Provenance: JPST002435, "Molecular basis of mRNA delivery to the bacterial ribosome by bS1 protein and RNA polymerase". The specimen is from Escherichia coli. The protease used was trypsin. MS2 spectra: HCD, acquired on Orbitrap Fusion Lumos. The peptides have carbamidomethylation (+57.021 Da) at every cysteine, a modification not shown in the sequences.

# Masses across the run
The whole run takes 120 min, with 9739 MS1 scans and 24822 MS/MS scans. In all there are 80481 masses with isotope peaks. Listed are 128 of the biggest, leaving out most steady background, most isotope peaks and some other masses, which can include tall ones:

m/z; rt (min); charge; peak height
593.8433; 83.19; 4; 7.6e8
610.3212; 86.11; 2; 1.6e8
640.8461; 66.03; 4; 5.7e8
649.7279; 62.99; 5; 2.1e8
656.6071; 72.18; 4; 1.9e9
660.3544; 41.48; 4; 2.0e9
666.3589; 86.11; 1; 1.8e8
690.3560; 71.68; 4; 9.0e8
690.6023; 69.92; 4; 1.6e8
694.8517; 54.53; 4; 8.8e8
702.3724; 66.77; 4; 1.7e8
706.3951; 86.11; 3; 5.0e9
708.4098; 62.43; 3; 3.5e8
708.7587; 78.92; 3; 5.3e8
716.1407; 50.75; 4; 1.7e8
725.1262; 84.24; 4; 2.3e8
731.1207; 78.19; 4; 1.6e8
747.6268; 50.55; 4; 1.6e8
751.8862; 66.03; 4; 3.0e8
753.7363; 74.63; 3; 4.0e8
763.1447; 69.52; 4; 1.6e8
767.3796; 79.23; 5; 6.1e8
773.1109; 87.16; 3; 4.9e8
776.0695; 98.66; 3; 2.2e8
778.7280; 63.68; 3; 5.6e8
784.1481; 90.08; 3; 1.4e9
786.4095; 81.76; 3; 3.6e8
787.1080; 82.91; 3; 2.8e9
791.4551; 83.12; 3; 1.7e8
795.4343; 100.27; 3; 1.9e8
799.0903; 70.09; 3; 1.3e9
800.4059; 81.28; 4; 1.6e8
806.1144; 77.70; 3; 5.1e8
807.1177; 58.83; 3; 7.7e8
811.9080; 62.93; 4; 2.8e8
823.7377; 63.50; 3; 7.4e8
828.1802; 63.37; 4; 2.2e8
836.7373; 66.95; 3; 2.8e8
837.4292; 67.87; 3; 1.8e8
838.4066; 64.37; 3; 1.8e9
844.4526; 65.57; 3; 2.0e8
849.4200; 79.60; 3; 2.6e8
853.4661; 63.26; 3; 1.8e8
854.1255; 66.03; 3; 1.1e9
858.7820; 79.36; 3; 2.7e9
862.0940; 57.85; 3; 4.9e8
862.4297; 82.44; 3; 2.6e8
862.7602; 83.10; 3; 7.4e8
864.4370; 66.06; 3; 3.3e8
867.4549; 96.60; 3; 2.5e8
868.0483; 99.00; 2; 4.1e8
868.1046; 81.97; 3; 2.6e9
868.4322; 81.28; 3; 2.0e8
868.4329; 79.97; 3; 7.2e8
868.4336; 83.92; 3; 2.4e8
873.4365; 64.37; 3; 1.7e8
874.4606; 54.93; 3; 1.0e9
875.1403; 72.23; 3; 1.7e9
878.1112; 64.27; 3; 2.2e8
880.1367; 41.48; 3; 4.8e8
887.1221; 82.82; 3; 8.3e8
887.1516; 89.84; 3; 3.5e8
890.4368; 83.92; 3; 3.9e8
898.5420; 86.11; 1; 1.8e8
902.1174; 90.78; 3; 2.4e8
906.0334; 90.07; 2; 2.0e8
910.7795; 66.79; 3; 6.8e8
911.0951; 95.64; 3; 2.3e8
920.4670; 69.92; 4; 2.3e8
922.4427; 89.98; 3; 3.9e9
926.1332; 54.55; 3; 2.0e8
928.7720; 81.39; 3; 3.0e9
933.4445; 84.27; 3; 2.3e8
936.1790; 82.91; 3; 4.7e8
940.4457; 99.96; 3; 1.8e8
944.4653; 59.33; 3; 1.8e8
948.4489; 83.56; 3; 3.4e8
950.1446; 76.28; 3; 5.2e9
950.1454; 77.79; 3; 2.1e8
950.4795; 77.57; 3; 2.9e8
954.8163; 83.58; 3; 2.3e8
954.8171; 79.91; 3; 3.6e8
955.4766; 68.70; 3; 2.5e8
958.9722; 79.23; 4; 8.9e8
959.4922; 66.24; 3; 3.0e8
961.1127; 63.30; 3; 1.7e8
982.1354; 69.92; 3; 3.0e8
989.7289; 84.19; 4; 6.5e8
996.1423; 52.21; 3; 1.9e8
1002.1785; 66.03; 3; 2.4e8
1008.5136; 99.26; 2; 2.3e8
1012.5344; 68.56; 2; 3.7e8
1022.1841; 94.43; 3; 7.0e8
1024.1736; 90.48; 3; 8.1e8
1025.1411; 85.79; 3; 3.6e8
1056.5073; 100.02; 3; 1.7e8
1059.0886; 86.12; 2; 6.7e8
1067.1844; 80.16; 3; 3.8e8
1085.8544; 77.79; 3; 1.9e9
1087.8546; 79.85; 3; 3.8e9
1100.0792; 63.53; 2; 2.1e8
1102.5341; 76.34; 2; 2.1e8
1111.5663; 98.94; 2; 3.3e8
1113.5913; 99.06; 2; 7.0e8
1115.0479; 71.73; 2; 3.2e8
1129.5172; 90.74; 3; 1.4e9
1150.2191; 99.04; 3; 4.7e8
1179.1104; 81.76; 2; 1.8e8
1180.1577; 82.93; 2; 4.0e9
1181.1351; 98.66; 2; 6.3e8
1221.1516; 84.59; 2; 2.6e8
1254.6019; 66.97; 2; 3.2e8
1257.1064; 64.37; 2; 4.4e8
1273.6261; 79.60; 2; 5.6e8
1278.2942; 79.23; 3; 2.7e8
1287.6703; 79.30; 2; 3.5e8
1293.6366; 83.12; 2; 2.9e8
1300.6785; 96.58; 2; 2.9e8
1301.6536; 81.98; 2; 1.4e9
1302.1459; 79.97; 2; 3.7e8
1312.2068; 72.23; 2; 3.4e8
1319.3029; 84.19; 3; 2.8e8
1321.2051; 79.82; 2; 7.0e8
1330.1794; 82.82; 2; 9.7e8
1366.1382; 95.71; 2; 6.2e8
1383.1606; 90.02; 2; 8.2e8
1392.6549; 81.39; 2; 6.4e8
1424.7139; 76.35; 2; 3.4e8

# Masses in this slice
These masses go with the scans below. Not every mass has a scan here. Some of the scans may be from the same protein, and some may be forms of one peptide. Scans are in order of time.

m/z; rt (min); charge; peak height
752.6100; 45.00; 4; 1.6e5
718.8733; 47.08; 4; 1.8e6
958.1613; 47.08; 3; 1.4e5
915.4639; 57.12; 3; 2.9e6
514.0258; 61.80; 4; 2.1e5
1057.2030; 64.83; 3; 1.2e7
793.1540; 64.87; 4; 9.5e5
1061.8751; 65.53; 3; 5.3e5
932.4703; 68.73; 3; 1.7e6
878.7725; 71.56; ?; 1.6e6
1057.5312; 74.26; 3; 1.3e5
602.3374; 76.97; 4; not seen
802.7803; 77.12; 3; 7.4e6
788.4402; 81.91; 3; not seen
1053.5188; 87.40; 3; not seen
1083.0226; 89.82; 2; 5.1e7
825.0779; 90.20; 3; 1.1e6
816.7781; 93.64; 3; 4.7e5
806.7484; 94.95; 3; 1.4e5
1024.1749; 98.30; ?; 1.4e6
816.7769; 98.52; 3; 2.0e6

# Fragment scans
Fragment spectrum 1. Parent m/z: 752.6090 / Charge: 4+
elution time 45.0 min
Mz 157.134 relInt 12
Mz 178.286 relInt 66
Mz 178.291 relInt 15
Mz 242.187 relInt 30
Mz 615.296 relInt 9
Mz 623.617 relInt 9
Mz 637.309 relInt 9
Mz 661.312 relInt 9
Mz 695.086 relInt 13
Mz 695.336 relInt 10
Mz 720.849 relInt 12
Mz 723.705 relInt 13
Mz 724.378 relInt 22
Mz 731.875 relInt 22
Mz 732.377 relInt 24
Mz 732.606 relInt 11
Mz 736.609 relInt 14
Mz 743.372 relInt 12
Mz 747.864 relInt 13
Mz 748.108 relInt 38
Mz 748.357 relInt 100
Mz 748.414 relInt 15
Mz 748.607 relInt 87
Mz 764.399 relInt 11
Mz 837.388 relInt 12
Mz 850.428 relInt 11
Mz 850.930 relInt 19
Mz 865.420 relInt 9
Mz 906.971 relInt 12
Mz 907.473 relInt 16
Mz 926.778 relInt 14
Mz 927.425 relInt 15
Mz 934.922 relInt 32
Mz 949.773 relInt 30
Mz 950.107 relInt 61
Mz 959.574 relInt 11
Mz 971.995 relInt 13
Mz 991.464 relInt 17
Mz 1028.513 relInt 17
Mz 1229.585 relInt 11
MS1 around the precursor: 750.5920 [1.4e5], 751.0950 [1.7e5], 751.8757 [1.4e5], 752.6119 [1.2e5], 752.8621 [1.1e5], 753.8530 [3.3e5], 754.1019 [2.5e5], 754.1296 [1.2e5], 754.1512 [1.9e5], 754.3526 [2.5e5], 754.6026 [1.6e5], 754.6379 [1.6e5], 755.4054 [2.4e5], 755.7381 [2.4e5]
Explained peaks:
748.36  parent-NH3^4
748.61  parent-NH3^4 M+1
748.11  parent-H2O^4
934.92  y15^2
732.38  y6-H2O
991.46  y16^2
927.43  b8
736.61  parent-CH4SO^4
695.09  y23^4
695.34  y23^4 M+1
637.31  y5
865.42  y7
661.31  y16^3
623.62  y15^3
Best match: ETHAM(ox)LLDVLSEQHEQHQDLFNSNR
Chance of being right: 60%

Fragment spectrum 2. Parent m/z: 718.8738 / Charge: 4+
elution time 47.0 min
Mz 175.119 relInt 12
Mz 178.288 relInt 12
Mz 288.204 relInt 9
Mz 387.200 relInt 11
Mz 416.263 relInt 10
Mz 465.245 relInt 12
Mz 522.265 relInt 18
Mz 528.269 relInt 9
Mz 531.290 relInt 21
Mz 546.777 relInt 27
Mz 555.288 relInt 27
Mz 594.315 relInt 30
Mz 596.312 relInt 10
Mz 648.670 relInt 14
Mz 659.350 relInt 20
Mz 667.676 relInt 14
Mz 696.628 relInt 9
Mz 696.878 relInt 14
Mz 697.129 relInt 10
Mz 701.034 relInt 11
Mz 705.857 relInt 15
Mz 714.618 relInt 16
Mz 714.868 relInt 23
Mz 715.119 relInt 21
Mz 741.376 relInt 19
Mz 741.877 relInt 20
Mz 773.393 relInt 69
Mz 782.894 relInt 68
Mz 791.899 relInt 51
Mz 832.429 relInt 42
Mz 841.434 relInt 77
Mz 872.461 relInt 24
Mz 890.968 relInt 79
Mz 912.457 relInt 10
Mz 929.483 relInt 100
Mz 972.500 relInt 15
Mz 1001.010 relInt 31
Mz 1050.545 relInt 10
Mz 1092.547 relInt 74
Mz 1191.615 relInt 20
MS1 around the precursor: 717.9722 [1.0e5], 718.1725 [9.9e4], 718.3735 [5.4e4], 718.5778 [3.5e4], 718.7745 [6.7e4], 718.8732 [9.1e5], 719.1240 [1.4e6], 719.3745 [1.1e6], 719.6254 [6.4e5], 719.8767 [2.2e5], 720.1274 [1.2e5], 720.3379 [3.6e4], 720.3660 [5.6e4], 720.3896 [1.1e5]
Explained peaks:
929.48  y8
890.97  b17^2
841.43  b16^2
1092.55  y9
773.39  y6
782.89  b15-H2O^2
791.90  b15^2
832.43  b16-H2O^2
1001.01  b19^2
594.32  b17^3
546.78  y9^2
872.46  y7
714.87  parent-NH3^4 M+1
531.29  y4
715.12  parent-NH3^4 M+2
1191.62  y10
741.88  b14^2 M+1
659.35  y5
741.38  b14^2
714.62  parent-NH3^4
972.50  b18^2
705.86  b13^2
667.68  b19^3
648.67  b18^3
175.12  y1
465.25  y8^2
387.20  y6^2
416.26  y3
1050.55  b20^2
912.46  y8-NH3
596.31  y10^2
288.20  y2
528.27  b15^3
Best match: KVLFSHPGSNDLDATVVYGVNQDQLR
Chance of being right: 99%

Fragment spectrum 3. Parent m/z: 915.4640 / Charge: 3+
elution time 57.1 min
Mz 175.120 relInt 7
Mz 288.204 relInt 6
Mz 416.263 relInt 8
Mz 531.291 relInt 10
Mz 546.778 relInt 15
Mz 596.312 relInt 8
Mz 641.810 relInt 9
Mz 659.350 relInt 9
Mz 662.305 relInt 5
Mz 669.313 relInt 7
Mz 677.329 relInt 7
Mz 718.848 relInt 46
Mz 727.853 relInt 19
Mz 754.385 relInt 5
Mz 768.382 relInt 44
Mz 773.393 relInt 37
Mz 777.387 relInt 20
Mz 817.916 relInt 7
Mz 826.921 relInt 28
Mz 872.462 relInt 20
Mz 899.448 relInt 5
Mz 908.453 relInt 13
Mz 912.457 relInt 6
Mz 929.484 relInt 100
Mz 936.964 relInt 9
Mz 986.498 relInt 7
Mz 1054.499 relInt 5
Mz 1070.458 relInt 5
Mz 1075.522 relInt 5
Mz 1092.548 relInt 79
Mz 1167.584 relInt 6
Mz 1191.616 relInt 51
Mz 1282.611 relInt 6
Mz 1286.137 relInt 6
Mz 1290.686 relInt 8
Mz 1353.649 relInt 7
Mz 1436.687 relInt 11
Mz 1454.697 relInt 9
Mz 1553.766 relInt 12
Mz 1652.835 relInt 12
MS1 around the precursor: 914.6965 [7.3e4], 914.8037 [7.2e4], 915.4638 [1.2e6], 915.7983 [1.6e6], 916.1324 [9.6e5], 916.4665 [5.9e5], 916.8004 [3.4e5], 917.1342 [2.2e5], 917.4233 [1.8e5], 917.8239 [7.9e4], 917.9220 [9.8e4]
Relative to scan 2, the neutral mass is about 128.10 Da lighter. Recurring here: scan 2's y5, y6, y7, y8, y9, y9^2, y10 and y10^2. Shifted by that mass, divided by the ion's charge: scan 2's b13^2 to 641.81 (b12^2 here), b14^2 to 677.33 (b13^2 here), b15^2 to 727.85 (b14^2 here), b16^2 to 777.39 (b15^2 here), b17^2 to 826.92 (b16^2 here).
Explained peaks:
929.48  y8
1092.55  y9
1191.62  y10
718.85  b14-H2O^2
768.38  b15-H2O^2
773.39  y6
826.92  b16^2
777.39  b15^2
872.46  y7
727.85  b14^2
546.78  y9^2
908.45  b17^2
1553.77  b15
1652.84  b16
1436.69  b14-H2O
531.29  y4
641.81  b12^2
936.96  b18^2
659.35  y5
1454.70  b14
1290.69  y11
596.31  y10^2
416.26  y3
175.12  y1
1353.65  b13
986.50  b19^2
677.33  b13^2
817.92  b16-H2O^2
1282.61  b12
1167.58  b11
912.46  y8-NH3
288.20  y2
899.45  b17-H2O^2
1054.50  b10
1075.52  y9-NH3
Best match: VLFSHPGSNDLDATVVYGVNQDQLR
Chance of being right: 99%

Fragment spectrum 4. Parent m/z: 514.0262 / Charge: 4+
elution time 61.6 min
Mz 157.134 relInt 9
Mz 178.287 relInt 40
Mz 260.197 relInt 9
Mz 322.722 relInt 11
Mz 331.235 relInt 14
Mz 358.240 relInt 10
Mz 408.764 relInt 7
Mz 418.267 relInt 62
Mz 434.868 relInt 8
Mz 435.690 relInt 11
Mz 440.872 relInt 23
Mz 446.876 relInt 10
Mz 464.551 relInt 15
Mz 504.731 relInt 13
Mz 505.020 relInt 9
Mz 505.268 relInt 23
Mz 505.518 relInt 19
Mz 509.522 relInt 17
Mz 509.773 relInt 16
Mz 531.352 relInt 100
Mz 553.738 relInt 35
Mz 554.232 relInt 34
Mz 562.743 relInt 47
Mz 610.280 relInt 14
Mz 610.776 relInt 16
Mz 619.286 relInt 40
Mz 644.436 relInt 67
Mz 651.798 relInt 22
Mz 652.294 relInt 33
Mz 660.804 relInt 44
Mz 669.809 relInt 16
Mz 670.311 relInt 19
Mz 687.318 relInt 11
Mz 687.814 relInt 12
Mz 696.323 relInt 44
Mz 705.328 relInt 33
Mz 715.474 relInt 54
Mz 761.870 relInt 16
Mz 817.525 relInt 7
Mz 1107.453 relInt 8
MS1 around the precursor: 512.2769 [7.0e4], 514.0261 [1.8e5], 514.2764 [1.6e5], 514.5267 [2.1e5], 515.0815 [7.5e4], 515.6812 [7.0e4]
Explained peaks:
531.35  y5
644.44  y6
418.27  y4
715.47  y7
562.74  b10^2
696.32  b13-H2O^2
660.80  b12-H2O^2
619.29  b11^2
553.74  b10-H2O^2
554.23  b10-NH3^2
705.33  b13^2
670.31  b12^2 M+1
509.52  parent-H2O^4
610.78  b11-NH3^2
509.77  parent-NH3^4
669.81  b12^2
761.87  b14^2
331.24  y3
610.28  b11-H2O^2
322.72  y6^2
446.88  b12^3
358.24  y7^2
260.20  y2
1107.45  b10-NH3
408.76  y8^2
Best match: QHEFSHATGELTALLSAIK
Chance of being right: 90%

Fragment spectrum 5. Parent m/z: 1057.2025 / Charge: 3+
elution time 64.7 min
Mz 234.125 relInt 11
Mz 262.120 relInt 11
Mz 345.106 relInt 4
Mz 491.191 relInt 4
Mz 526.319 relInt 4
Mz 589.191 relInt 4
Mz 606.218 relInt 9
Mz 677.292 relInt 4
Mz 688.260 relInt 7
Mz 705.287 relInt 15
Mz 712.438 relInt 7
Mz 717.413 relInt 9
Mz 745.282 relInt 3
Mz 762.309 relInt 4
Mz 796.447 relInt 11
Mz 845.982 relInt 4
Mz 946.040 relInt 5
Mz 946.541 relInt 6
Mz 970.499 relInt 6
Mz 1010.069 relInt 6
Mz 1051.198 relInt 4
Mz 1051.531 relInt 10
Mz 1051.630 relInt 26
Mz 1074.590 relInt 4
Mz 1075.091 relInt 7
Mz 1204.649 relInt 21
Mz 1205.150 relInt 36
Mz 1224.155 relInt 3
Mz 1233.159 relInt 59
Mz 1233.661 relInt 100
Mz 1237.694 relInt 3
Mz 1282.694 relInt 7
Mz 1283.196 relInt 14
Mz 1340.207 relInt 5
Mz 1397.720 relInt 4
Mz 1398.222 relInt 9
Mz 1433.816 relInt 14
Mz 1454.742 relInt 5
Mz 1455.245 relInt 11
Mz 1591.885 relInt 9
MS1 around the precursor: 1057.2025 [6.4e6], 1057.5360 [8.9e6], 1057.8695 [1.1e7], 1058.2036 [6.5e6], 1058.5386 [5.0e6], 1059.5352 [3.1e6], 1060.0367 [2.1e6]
Explained peaks:
1233.66  y23^2 M+1
1233.16  y23^2
1205.15  y22^2 M+1
1051.63  y9
1204.65  y22^2
705.29  b6
1283.20  y24^2 M+1
1433.82  y13
262.12  b2
796.45  y15^2
234.13  a2
1455.25  y27^2 M+1
1051.53  parent-NH3^3
1398.22  y26^2 M+1
1591.89  y15
606.22  b5
717.41  y13^2
688.26  b6-NH3
1282.69  y24^2
1075.09  y20^2 M+1
712.44  y6
946.54  y18^2 M+1
1010.07  y19^2
1340.21  y25^2
1454.74  y27^2
946.04  y18^2
1074.59  y20^2
762.31  b7
845.98  y16^2
677.29  a6
526.32  y9^2
1397.72  y26^2
345.11  int(NDD)
491.19  b4
589.19  b5-NH3
1051.20  parent-H2O^3
1237.69  y11
745.28  b7-NH3
1224.16  y23-H2O^2
Best match: NFNDDVGPYEQSLVGTPVADPNKPLEVVR
Chance of being right: 99%

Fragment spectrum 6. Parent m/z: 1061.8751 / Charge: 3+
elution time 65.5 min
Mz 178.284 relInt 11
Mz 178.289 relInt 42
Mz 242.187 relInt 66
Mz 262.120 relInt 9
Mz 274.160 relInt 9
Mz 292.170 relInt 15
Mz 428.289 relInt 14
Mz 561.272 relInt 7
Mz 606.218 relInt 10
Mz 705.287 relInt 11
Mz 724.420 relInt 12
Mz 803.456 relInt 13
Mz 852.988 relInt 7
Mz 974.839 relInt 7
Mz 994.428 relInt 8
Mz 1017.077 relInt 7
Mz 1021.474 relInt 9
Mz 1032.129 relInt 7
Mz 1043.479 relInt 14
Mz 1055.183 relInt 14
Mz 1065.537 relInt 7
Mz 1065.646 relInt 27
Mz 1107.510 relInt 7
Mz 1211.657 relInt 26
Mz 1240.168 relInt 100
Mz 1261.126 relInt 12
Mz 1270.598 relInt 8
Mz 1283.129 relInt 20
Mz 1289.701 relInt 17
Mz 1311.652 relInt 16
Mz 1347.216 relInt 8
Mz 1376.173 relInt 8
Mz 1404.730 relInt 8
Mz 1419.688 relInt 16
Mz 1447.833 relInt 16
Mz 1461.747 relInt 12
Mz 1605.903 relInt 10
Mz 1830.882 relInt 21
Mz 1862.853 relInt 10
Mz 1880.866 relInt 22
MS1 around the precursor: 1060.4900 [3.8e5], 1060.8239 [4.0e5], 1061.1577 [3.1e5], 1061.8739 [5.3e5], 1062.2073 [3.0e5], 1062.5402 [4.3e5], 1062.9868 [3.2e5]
Explained peaks:
1240.17  y23^2
1065.65  y9
1211.66  y22^2
1289.70  y24^2
1447.83  y13
803.46  y15^2
724.42  y13^2
1461.75  y27^2
705.29  b6
1605.90  y15
606.22  b5
262.12  b2
1347.22  y25^2
1404.73  y26^2
1017.08  y19^2
852.99  y16^2
974.84  y27^3
Best match: NFNDDVGPYEQSLVGTPVADPNKPLE(me)VVR
Chance of being right: 30%

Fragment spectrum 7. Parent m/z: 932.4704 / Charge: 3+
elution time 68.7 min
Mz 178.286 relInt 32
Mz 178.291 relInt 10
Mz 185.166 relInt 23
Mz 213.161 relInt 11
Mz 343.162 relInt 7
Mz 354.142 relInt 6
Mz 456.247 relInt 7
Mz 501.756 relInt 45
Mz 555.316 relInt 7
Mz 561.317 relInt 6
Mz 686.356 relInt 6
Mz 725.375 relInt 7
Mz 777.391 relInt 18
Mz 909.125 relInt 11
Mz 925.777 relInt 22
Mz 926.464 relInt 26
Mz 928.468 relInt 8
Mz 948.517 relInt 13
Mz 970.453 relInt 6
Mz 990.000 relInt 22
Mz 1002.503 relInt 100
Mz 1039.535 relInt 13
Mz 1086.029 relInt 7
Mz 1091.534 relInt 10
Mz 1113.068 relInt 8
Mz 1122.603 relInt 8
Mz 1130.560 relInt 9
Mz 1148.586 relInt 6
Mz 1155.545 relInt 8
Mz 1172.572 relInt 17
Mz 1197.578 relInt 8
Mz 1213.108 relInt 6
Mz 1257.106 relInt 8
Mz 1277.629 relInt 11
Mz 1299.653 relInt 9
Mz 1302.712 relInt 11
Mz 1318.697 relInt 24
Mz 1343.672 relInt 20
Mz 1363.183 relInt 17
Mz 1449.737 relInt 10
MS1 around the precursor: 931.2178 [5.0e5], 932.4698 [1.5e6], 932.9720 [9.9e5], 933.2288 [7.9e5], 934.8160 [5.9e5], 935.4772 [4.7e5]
Explained peaks:
926.46  parent-H2O^3
990.00  y17^2
1039.54  y18^2
948.52  y8
1277.63  y22^2
1449.74  y12
1113.07  y19^2
456.25  int(NDLL)
343.16  int(NDL)
725.38  y12^2
1148.59  y20^2
1213.11  y21^2
Best match: QLEEAFVSAQKDPEFQAQFNDLLK
Chance of being right: 90%

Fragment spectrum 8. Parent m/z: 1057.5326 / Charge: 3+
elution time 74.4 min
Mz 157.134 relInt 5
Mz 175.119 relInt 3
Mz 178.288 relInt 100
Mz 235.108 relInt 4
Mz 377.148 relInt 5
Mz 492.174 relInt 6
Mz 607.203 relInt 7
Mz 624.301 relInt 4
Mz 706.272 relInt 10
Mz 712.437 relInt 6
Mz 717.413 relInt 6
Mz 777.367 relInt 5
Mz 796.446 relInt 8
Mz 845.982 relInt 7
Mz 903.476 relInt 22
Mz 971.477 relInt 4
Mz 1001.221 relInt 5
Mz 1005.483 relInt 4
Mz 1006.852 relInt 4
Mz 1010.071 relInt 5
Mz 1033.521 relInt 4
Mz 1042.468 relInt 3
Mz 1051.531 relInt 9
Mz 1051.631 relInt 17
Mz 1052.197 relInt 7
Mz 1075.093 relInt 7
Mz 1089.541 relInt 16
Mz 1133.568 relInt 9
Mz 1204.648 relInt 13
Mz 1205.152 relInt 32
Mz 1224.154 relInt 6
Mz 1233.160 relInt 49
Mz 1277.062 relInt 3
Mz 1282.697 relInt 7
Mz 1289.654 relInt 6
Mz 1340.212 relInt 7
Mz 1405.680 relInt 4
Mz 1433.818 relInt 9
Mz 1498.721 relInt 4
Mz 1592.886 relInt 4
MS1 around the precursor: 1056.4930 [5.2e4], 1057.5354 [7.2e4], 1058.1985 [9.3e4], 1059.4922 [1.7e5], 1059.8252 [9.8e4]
Explained peaks:
1233.16  y23^2
1205.15  y22^2 M+1
1051.63  y9
1204.65  y22^2
706.27  b6
1433.82  y13
1051.53  parent-H2O^3
796.45  y15^2
845.98  y16^2
607.20  b5
1282.70  y24^2
1340.21  y25^2
717.41  y13^2
712.44  y6
1224.15  y23-H2O^2
492.17  b4
1010.07  y19^2
377.15  b3
175.12  y1
Best match: NFN(deam)DDVGPYEQSLVGTPVADPNKPLEVVR
Chance of being right: 45%
Alternatives: N(deam)FNDDVGPYEQSLVGTPVADPNKPLEVVR (40%)
The peaks do not settle the modification site.

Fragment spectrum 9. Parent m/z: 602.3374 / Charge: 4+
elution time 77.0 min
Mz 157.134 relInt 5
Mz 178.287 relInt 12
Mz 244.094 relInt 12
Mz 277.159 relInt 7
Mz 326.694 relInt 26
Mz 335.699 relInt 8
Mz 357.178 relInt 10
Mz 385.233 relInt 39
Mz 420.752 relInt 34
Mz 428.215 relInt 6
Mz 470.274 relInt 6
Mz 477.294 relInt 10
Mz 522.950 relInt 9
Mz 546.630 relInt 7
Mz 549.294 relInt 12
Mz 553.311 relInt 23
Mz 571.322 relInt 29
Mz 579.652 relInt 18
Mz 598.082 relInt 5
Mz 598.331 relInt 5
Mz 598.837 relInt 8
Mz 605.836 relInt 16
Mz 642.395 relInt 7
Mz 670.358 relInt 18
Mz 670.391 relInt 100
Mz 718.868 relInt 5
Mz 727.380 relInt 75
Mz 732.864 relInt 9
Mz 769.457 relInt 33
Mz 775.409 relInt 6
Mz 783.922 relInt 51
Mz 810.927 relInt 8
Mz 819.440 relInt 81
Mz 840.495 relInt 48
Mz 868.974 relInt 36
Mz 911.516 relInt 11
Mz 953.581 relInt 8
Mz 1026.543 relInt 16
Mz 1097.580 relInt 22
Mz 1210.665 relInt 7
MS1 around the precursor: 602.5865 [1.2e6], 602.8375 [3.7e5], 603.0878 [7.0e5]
Explained peaks:
670.39  b6
727.38  y14^2
840.50  b8
385.23  b7^2
868.97  y17^2
420.75  b8^2
769.46  b7
571.32  b5
326.69  b6-H2O^2
553.31  b5-H2O
1097.58  y11
670.36  y13^2
579.65  y17^3
605.84  y12^2
1026.54  y10
244.09  int(NE)
549.29  y11^2
911.52  y9
477.29  b9^2
357.18  int(INE)
522.95  y15^3
598.84  b11^2
335.70  b6^2
953.58  b9
546.63  y16^3
277.16  b5-H2O^2
642.40  a6
1210.67  y12
470.27  b4
428.22  int(AINE)
718.87  y14-NH3^2
598.08  parent-NH3^4
598.33  parent-NH3^4 M+1
Best match: RAEITVVAINELADAAGMAHLLK
Chance of being right: 99%

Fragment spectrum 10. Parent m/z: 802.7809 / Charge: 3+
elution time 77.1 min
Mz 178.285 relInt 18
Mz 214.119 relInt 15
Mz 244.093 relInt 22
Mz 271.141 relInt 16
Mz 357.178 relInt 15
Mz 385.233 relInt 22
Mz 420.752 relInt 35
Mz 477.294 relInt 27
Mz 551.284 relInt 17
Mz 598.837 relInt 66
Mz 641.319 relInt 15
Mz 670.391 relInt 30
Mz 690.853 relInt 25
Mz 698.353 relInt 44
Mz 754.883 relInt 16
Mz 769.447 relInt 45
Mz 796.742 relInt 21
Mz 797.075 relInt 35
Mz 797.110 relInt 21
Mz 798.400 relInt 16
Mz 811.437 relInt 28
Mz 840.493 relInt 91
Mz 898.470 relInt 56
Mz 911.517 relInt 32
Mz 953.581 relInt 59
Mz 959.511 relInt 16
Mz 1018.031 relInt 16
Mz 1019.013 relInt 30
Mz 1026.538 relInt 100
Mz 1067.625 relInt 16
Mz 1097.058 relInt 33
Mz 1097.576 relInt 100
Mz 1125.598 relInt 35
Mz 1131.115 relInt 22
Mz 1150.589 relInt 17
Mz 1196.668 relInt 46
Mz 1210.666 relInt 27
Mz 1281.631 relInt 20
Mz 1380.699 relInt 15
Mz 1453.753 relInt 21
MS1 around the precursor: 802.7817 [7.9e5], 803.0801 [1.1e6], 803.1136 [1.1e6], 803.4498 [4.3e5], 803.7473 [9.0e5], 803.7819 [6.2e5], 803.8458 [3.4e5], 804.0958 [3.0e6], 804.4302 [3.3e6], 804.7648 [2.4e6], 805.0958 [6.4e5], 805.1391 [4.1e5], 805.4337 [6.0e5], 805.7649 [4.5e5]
The same neutral mass as scan 9, in a different charge state and at about the same time. Recurring here: that scan's b8^2, b9, b9^2, b11^2, y9, y10, y11 and y12.
Explained peaks:
1026.54  y10
1097.58  y11
840.49  b8
598.84  b11^2
953.58  b9
1196.67  b11
420.75  b8^2
911.52  y9
670.39  b6
1210.67  y12
477.29  b9^2
244.09  int(NE)
385.23  b7^2
797.11  parent-NH3^3
1453.75  y14
1067.63  b10
357.18  int(INE)
Best match: RAEITVVAINELADAAGMAHLLK
Chance of being right: 90%

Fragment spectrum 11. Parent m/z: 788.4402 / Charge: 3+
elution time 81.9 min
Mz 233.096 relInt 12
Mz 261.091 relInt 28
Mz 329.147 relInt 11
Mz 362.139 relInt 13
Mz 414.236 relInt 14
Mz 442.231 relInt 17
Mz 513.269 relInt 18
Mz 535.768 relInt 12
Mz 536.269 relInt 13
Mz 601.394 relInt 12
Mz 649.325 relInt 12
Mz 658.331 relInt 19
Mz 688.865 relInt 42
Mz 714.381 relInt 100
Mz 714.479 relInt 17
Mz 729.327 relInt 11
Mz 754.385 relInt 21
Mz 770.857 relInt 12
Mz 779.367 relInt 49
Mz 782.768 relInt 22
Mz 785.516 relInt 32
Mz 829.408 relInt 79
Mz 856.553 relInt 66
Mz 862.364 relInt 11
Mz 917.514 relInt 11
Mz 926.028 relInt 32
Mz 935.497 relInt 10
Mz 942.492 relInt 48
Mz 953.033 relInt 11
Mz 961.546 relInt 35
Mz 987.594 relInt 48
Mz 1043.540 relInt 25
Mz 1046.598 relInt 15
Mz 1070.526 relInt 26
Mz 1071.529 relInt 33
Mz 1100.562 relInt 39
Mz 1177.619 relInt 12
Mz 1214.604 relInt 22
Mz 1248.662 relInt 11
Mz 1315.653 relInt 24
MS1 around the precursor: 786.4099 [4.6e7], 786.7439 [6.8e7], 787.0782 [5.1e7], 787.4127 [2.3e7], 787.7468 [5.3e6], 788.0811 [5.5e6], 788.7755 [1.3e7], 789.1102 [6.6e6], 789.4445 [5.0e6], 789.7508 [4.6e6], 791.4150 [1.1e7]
Explained peaks:
856.55  y8
987.59  y9
688.87  b14^2
961.55  y18^2
785.52  y7
926.03  y17^2
782.77  parent-NH3^3
754.39  b15^2
513.27  b6
442.23  b5
714.48  y6
1046.60  y20^2
414.24  a5
601.39  y5
917.51  y17-NH3^2
953.03  y18-NH3^2
1248.66  b13
329.15  b4
Best match: AAEGIAPKPLDANQMAALVELLK
Chance of being right: 90%

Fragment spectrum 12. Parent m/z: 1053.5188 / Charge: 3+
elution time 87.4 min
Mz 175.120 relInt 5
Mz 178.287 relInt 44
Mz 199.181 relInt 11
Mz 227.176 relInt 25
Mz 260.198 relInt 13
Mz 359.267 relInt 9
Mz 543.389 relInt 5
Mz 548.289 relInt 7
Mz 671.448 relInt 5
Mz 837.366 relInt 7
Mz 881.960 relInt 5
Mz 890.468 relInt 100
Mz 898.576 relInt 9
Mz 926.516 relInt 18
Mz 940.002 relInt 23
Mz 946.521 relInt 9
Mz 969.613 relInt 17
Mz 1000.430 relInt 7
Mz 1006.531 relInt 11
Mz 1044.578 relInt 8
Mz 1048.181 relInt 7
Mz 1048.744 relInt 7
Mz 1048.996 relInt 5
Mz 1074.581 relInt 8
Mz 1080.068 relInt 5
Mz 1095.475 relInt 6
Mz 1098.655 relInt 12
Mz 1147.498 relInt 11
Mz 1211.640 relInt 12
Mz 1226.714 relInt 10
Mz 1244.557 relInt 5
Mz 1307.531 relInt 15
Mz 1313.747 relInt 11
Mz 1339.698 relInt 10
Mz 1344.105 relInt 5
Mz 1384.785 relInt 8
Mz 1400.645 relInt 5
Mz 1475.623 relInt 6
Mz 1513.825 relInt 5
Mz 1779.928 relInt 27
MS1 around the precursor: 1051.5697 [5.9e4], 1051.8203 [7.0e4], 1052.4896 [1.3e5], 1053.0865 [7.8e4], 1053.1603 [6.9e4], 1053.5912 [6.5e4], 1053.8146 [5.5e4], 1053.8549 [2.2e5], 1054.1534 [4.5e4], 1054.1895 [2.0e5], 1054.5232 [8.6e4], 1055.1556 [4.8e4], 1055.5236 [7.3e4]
Explained peaks:
926.52  y18^2
969.61  y9
1307.53  b10
260.20  y2
1098.66  y10
1147.50  b9
1313.75  y12
1006.53  y19^2
1226.71  y11
898.58  y8
359.27  y3
1384.79  y13
1000.43  b8
837.37  b7
1475.62  b12
671.45  y6
1513.83  y14
543.39  y5
1080.07  y20^2
Best match: YLSDETQYFCPAGLEASQEANLQALVLK
Chance of being right: 99%

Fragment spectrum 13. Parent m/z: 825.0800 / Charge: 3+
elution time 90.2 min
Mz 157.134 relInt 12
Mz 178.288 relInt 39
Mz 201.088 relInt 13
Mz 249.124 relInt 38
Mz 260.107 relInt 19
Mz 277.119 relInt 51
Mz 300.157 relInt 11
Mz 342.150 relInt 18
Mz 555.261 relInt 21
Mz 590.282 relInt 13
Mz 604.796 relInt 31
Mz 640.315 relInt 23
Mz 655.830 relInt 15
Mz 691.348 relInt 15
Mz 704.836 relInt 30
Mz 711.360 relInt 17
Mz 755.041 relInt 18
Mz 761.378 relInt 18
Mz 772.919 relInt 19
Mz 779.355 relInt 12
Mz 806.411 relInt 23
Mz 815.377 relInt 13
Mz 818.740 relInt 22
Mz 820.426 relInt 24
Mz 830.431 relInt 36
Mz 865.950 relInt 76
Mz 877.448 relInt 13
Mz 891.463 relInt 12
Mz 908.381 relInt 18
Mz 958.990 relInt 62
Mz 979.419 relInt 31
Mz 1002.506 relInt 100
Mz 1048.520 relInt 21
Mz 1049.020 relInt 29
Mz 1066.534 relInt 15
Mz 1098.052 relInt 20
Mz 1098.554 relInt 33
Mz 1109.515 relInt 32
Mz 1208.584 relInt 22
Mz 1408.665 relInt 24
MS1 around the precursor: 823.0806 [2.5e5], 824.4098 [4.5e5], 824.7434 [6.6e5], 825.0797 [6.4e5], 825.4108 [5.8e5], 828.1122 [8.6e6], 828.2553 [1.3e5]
Explained peaks:
1002.51  y17^2
865.95  y15^2
958.99  y16^2
830.43  y14^2
772.92  y13^2
342.15  b3
755.04  y19^3
711.36  y18^3
1066.53  y18^2
Best match: (pyro)-QVMQSWADAEWFLNRPALAEK
Chance of being right: 90%

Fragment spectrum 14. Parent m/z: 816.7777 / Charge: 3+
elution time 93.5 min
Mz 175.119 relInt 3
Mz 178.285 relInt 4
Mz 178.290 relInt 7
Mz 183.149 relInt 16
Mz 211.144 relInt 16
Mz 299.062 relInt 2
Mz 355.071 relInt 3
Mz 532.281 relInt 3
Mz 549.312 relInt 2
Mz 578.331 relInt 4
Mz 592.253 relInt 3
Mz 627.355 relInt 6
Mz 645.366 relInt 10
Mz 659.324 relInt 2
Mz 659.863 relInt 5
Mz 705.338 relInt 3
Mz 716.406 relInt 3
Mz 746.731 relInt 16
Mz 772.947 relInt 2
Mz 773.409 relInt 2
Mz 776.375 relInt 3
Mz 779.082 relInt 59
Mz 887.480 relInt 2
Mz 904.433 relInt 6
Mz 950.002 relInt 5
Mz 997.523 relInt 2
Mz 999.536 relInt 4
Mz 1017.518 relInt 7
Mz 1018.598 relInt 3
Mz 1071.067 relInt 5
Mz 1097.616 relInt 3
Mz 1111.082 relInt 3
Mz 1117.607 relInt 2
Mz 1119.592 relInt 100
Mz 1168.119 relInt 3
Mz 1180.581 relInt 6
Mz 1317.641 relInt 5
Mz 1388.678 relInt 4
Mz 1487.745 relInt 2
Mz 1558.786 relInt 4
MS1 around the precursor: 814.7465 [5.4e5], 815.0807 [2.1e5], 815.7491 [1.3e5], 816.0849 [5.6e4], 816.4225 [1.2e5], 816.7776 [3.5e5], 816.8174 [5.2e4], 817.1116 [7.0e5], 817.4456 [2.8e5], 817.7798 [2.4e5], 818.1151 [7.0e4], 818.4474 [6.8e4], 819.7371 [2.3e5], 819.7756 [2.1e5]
Explained peaks:
1119.59  y19^2
779.08  y20^3
183.15  a2
211.14  b2
746.73  y19^3
1017.52  y8
1180.58  y9
904.43  y7
950.00  y16^2
1317.64  y10
1071.07  y18^2
1388.68  y11
1558.79  y13
999.54  y17^2
716.41  b13^2
1111.08  y19-NH3^2
592.25  y4
1168.12  y20^2
705.34  y5
175.12  y1
776.38  y6
659.32  y10^2
1487.75  y12
772.95  b14^2
Best match: LPPE(me)VNLIAVAHYLQALECQR
Chance of being right: 90%

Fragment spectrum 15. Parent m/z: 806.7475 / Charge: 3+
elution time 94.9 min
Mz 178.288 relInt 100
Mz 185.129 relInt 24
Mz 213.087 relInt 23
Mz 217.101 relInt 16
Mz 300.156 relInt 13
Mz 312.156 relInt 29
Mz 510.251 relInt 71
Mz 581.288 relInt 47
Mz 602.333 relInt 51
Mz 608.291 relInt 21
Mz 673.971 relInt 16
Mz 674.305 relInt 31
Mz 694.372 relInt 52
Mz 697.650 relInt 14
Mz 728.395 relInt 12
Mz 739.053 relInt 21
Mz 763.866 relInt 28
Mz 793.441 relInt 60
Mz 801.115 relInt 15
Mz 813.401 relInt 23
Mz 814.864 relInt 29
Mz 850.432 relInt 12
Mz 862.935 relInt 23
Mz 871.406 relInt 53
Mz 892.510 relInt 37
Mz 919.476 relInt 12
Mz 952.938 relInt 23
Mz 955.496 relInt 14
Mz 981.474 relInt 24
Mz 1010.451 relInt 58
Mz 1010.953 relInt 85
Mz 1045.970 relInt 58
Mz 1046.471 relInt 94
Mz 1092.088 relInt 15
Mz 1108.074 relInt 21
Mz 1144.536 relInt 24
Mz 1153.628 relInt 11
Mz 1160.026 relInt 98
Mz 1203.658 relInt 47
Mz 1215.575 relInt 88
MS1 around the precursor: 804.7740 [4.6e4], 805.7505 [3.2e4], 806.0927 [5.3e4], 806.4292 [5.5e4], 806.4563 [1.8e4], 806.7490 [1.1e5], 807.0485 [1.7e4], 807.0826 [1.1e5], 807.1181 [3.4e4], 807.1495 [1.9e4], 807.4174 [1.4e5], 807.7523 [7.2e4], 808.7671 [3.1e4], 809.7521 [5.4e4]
Explained peaks:
1215.58  b10
510.25  y4
793.44  y7
694.37  y6
602.33  y11^2
1203.66  y11
581.29  y5
892.51  y8
312.16  int(PDV)
763.87  b13^2
981.47  b8
1144.54  b9
185.13  int(LA)
862.94  b15^2
813.40  b14^2
213.09  int(PD)
608.29  b10^2
919.48  b16^2
850.43  b7
Best match: ELIHEIDMYAPDVVVLAGFMR
Chance of being right: 90%

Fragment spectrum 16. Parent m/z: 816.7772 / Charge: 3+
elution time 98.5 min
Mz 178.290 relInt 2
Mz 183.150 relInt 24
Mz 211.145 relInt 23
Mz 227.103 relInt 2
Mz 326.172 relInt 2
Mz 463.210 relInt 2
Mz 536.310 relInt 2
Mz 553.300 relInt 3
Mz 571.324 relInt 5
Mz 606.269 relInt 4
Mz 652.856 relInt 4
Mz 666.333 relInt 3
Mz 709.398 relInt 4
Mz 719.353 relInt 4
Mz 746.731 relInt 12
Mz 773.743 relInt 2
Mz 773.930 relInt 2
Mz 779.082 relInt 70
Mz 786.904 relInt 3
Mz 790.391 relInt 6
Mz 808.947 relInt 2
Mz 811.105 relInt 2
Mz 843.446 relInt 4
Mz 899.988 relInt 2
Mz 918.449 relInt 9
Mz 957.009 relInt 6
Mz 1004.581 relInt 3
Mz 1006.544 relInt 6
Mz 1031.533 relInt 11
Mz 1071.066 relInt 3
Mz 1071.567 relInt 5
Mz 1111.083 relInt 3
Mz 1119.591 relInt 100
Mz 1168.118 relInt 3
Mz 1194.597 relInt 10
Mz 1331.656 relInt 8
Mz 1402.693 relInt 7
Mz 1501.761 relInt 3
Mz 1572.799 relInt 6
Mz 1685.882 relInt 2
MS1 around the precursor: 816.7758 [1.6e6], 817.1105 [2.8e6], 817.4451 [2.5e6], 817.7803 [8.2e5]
The same precursor as scan 14, but 5 min later. A modification may sit on another residue here, which would move the fragments between the two sites. The peaks in common include that scan's b2, y18^2, y19^2, y19^3, y20^2 and y20^3.
Explained peaks:
1119.59  y19^2
779.08  y20^3
183.15  a2
211.15  b2
746.73  y19^3
1031.53  y8
1194.60  y9
918.45  y7
1331.66  y10
1402.69  y11
957.01  y16^2
1006.54  y17^2
790.39  y6
1572.80  y13
1071.57  y18^2 M+1
719.35  y5
606.27  y4
709.40  b13^2
843.45  y14^2
786.90  y13^2
1071.07  y18^2
1168.12  y20^2
666.33  y10^2
1501.76  y12
1111.08  y19-NH3^2
553.30  int(PEVNL)
227.10  int(PE)
899.99  y15^2
326.17  int(PEV)
463.21  y3
1685.88  y14
811.11  parent-NH3^3
536.31  b5
Best match: LPPEVNLIAVAHYLQALE(me)CQR
Chance of being right: 90%

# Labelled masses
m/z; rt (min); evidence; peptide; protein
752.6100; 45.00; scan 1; ETHAM(ox)LLDVLSEQHEQHQDLFNSNR (uncertain); mukB, if the peptide is right
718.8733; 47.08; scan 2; KVLFSHPGSNDLDATVVYGVNQDQLR; epd
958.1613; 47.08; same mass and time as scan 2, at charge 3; KVLFSHPGSNDLDATVVYGVNQDQLR; epd
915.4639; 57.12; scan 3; VLFSHPGSNDLDATVVYGVNQDQLR; epd
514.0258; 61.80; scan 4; QHEFSHATGELTALLSAIK; fbp
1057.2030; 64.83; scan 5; NFNDDVGPYEQSLVGTPVADPNKPLEVVR; hybC
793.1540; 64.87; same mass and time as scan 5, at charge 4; NFNDDVGPYEQSLVGTPVADPNKPLEVVR; hybC
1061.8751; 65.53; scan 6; NFNDDVGPYEQSLVGTPVADPNKPLE(me)VVR (only a guess); hybC, if the peptide is right
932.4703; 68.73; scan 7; QLEEAFVSAQKDPEFQAQFNDLLK; trpB
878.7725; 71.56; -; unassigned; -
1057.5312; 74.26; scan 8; NFN(deam)DDVGPYEQSLVGTPVADPNKPLEVVR (site uncertain); hybC
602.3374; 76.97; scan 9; RAEITVVAINELADAAGMAHLLK; epd
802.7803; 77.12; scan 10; RAEITVVAINELADAAGMAHLLK; epd
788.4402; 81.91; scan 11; AAEGIAPKPLDANQMAALVELLK; acnB
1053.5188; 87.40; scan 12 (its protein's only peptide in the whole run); YLSDETQYFCPAGLEASQEANLQALVLK; ddlB (rests on one peptide)
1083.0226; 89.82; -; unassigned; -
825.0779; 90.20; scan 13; (pyro)-QVMQSWADAEWFLNRPALAEK; acnB
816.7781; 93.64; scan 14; LPPE(me)VNLIAVAHYLQALECQR; hybC
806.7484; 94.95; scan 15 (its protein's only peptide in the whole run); ELIHEIDMYAPDVVVLAGFMR; purN (rests on one peptide)
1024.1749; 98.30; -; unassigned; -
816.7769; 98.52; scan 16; LPPEVNLIAVAHYLQALE(me)CQR; hybC

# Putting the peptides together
- Scans 2, 3, 9 and 10: 3 peptides of D-erythrose-4-phosphate dehydrogenase (epd, P0A9B8). These scans cover residues 27-49 and 119-144 of its 339 residues.
- Scans 5, 8, 14 and 16: 2 peptides of Hydrogenase-2 large chain (hybC, P0ACE1). These scans cover residues 179-199 and 510-538 of its 567 residues. Scan 6 may belong here too.
- Scans 11 and 13: 2 peptides of Aconitate hydratase B (acnB, P36683). These scans cover residues 13-35 and 145-165 of its 865 residues.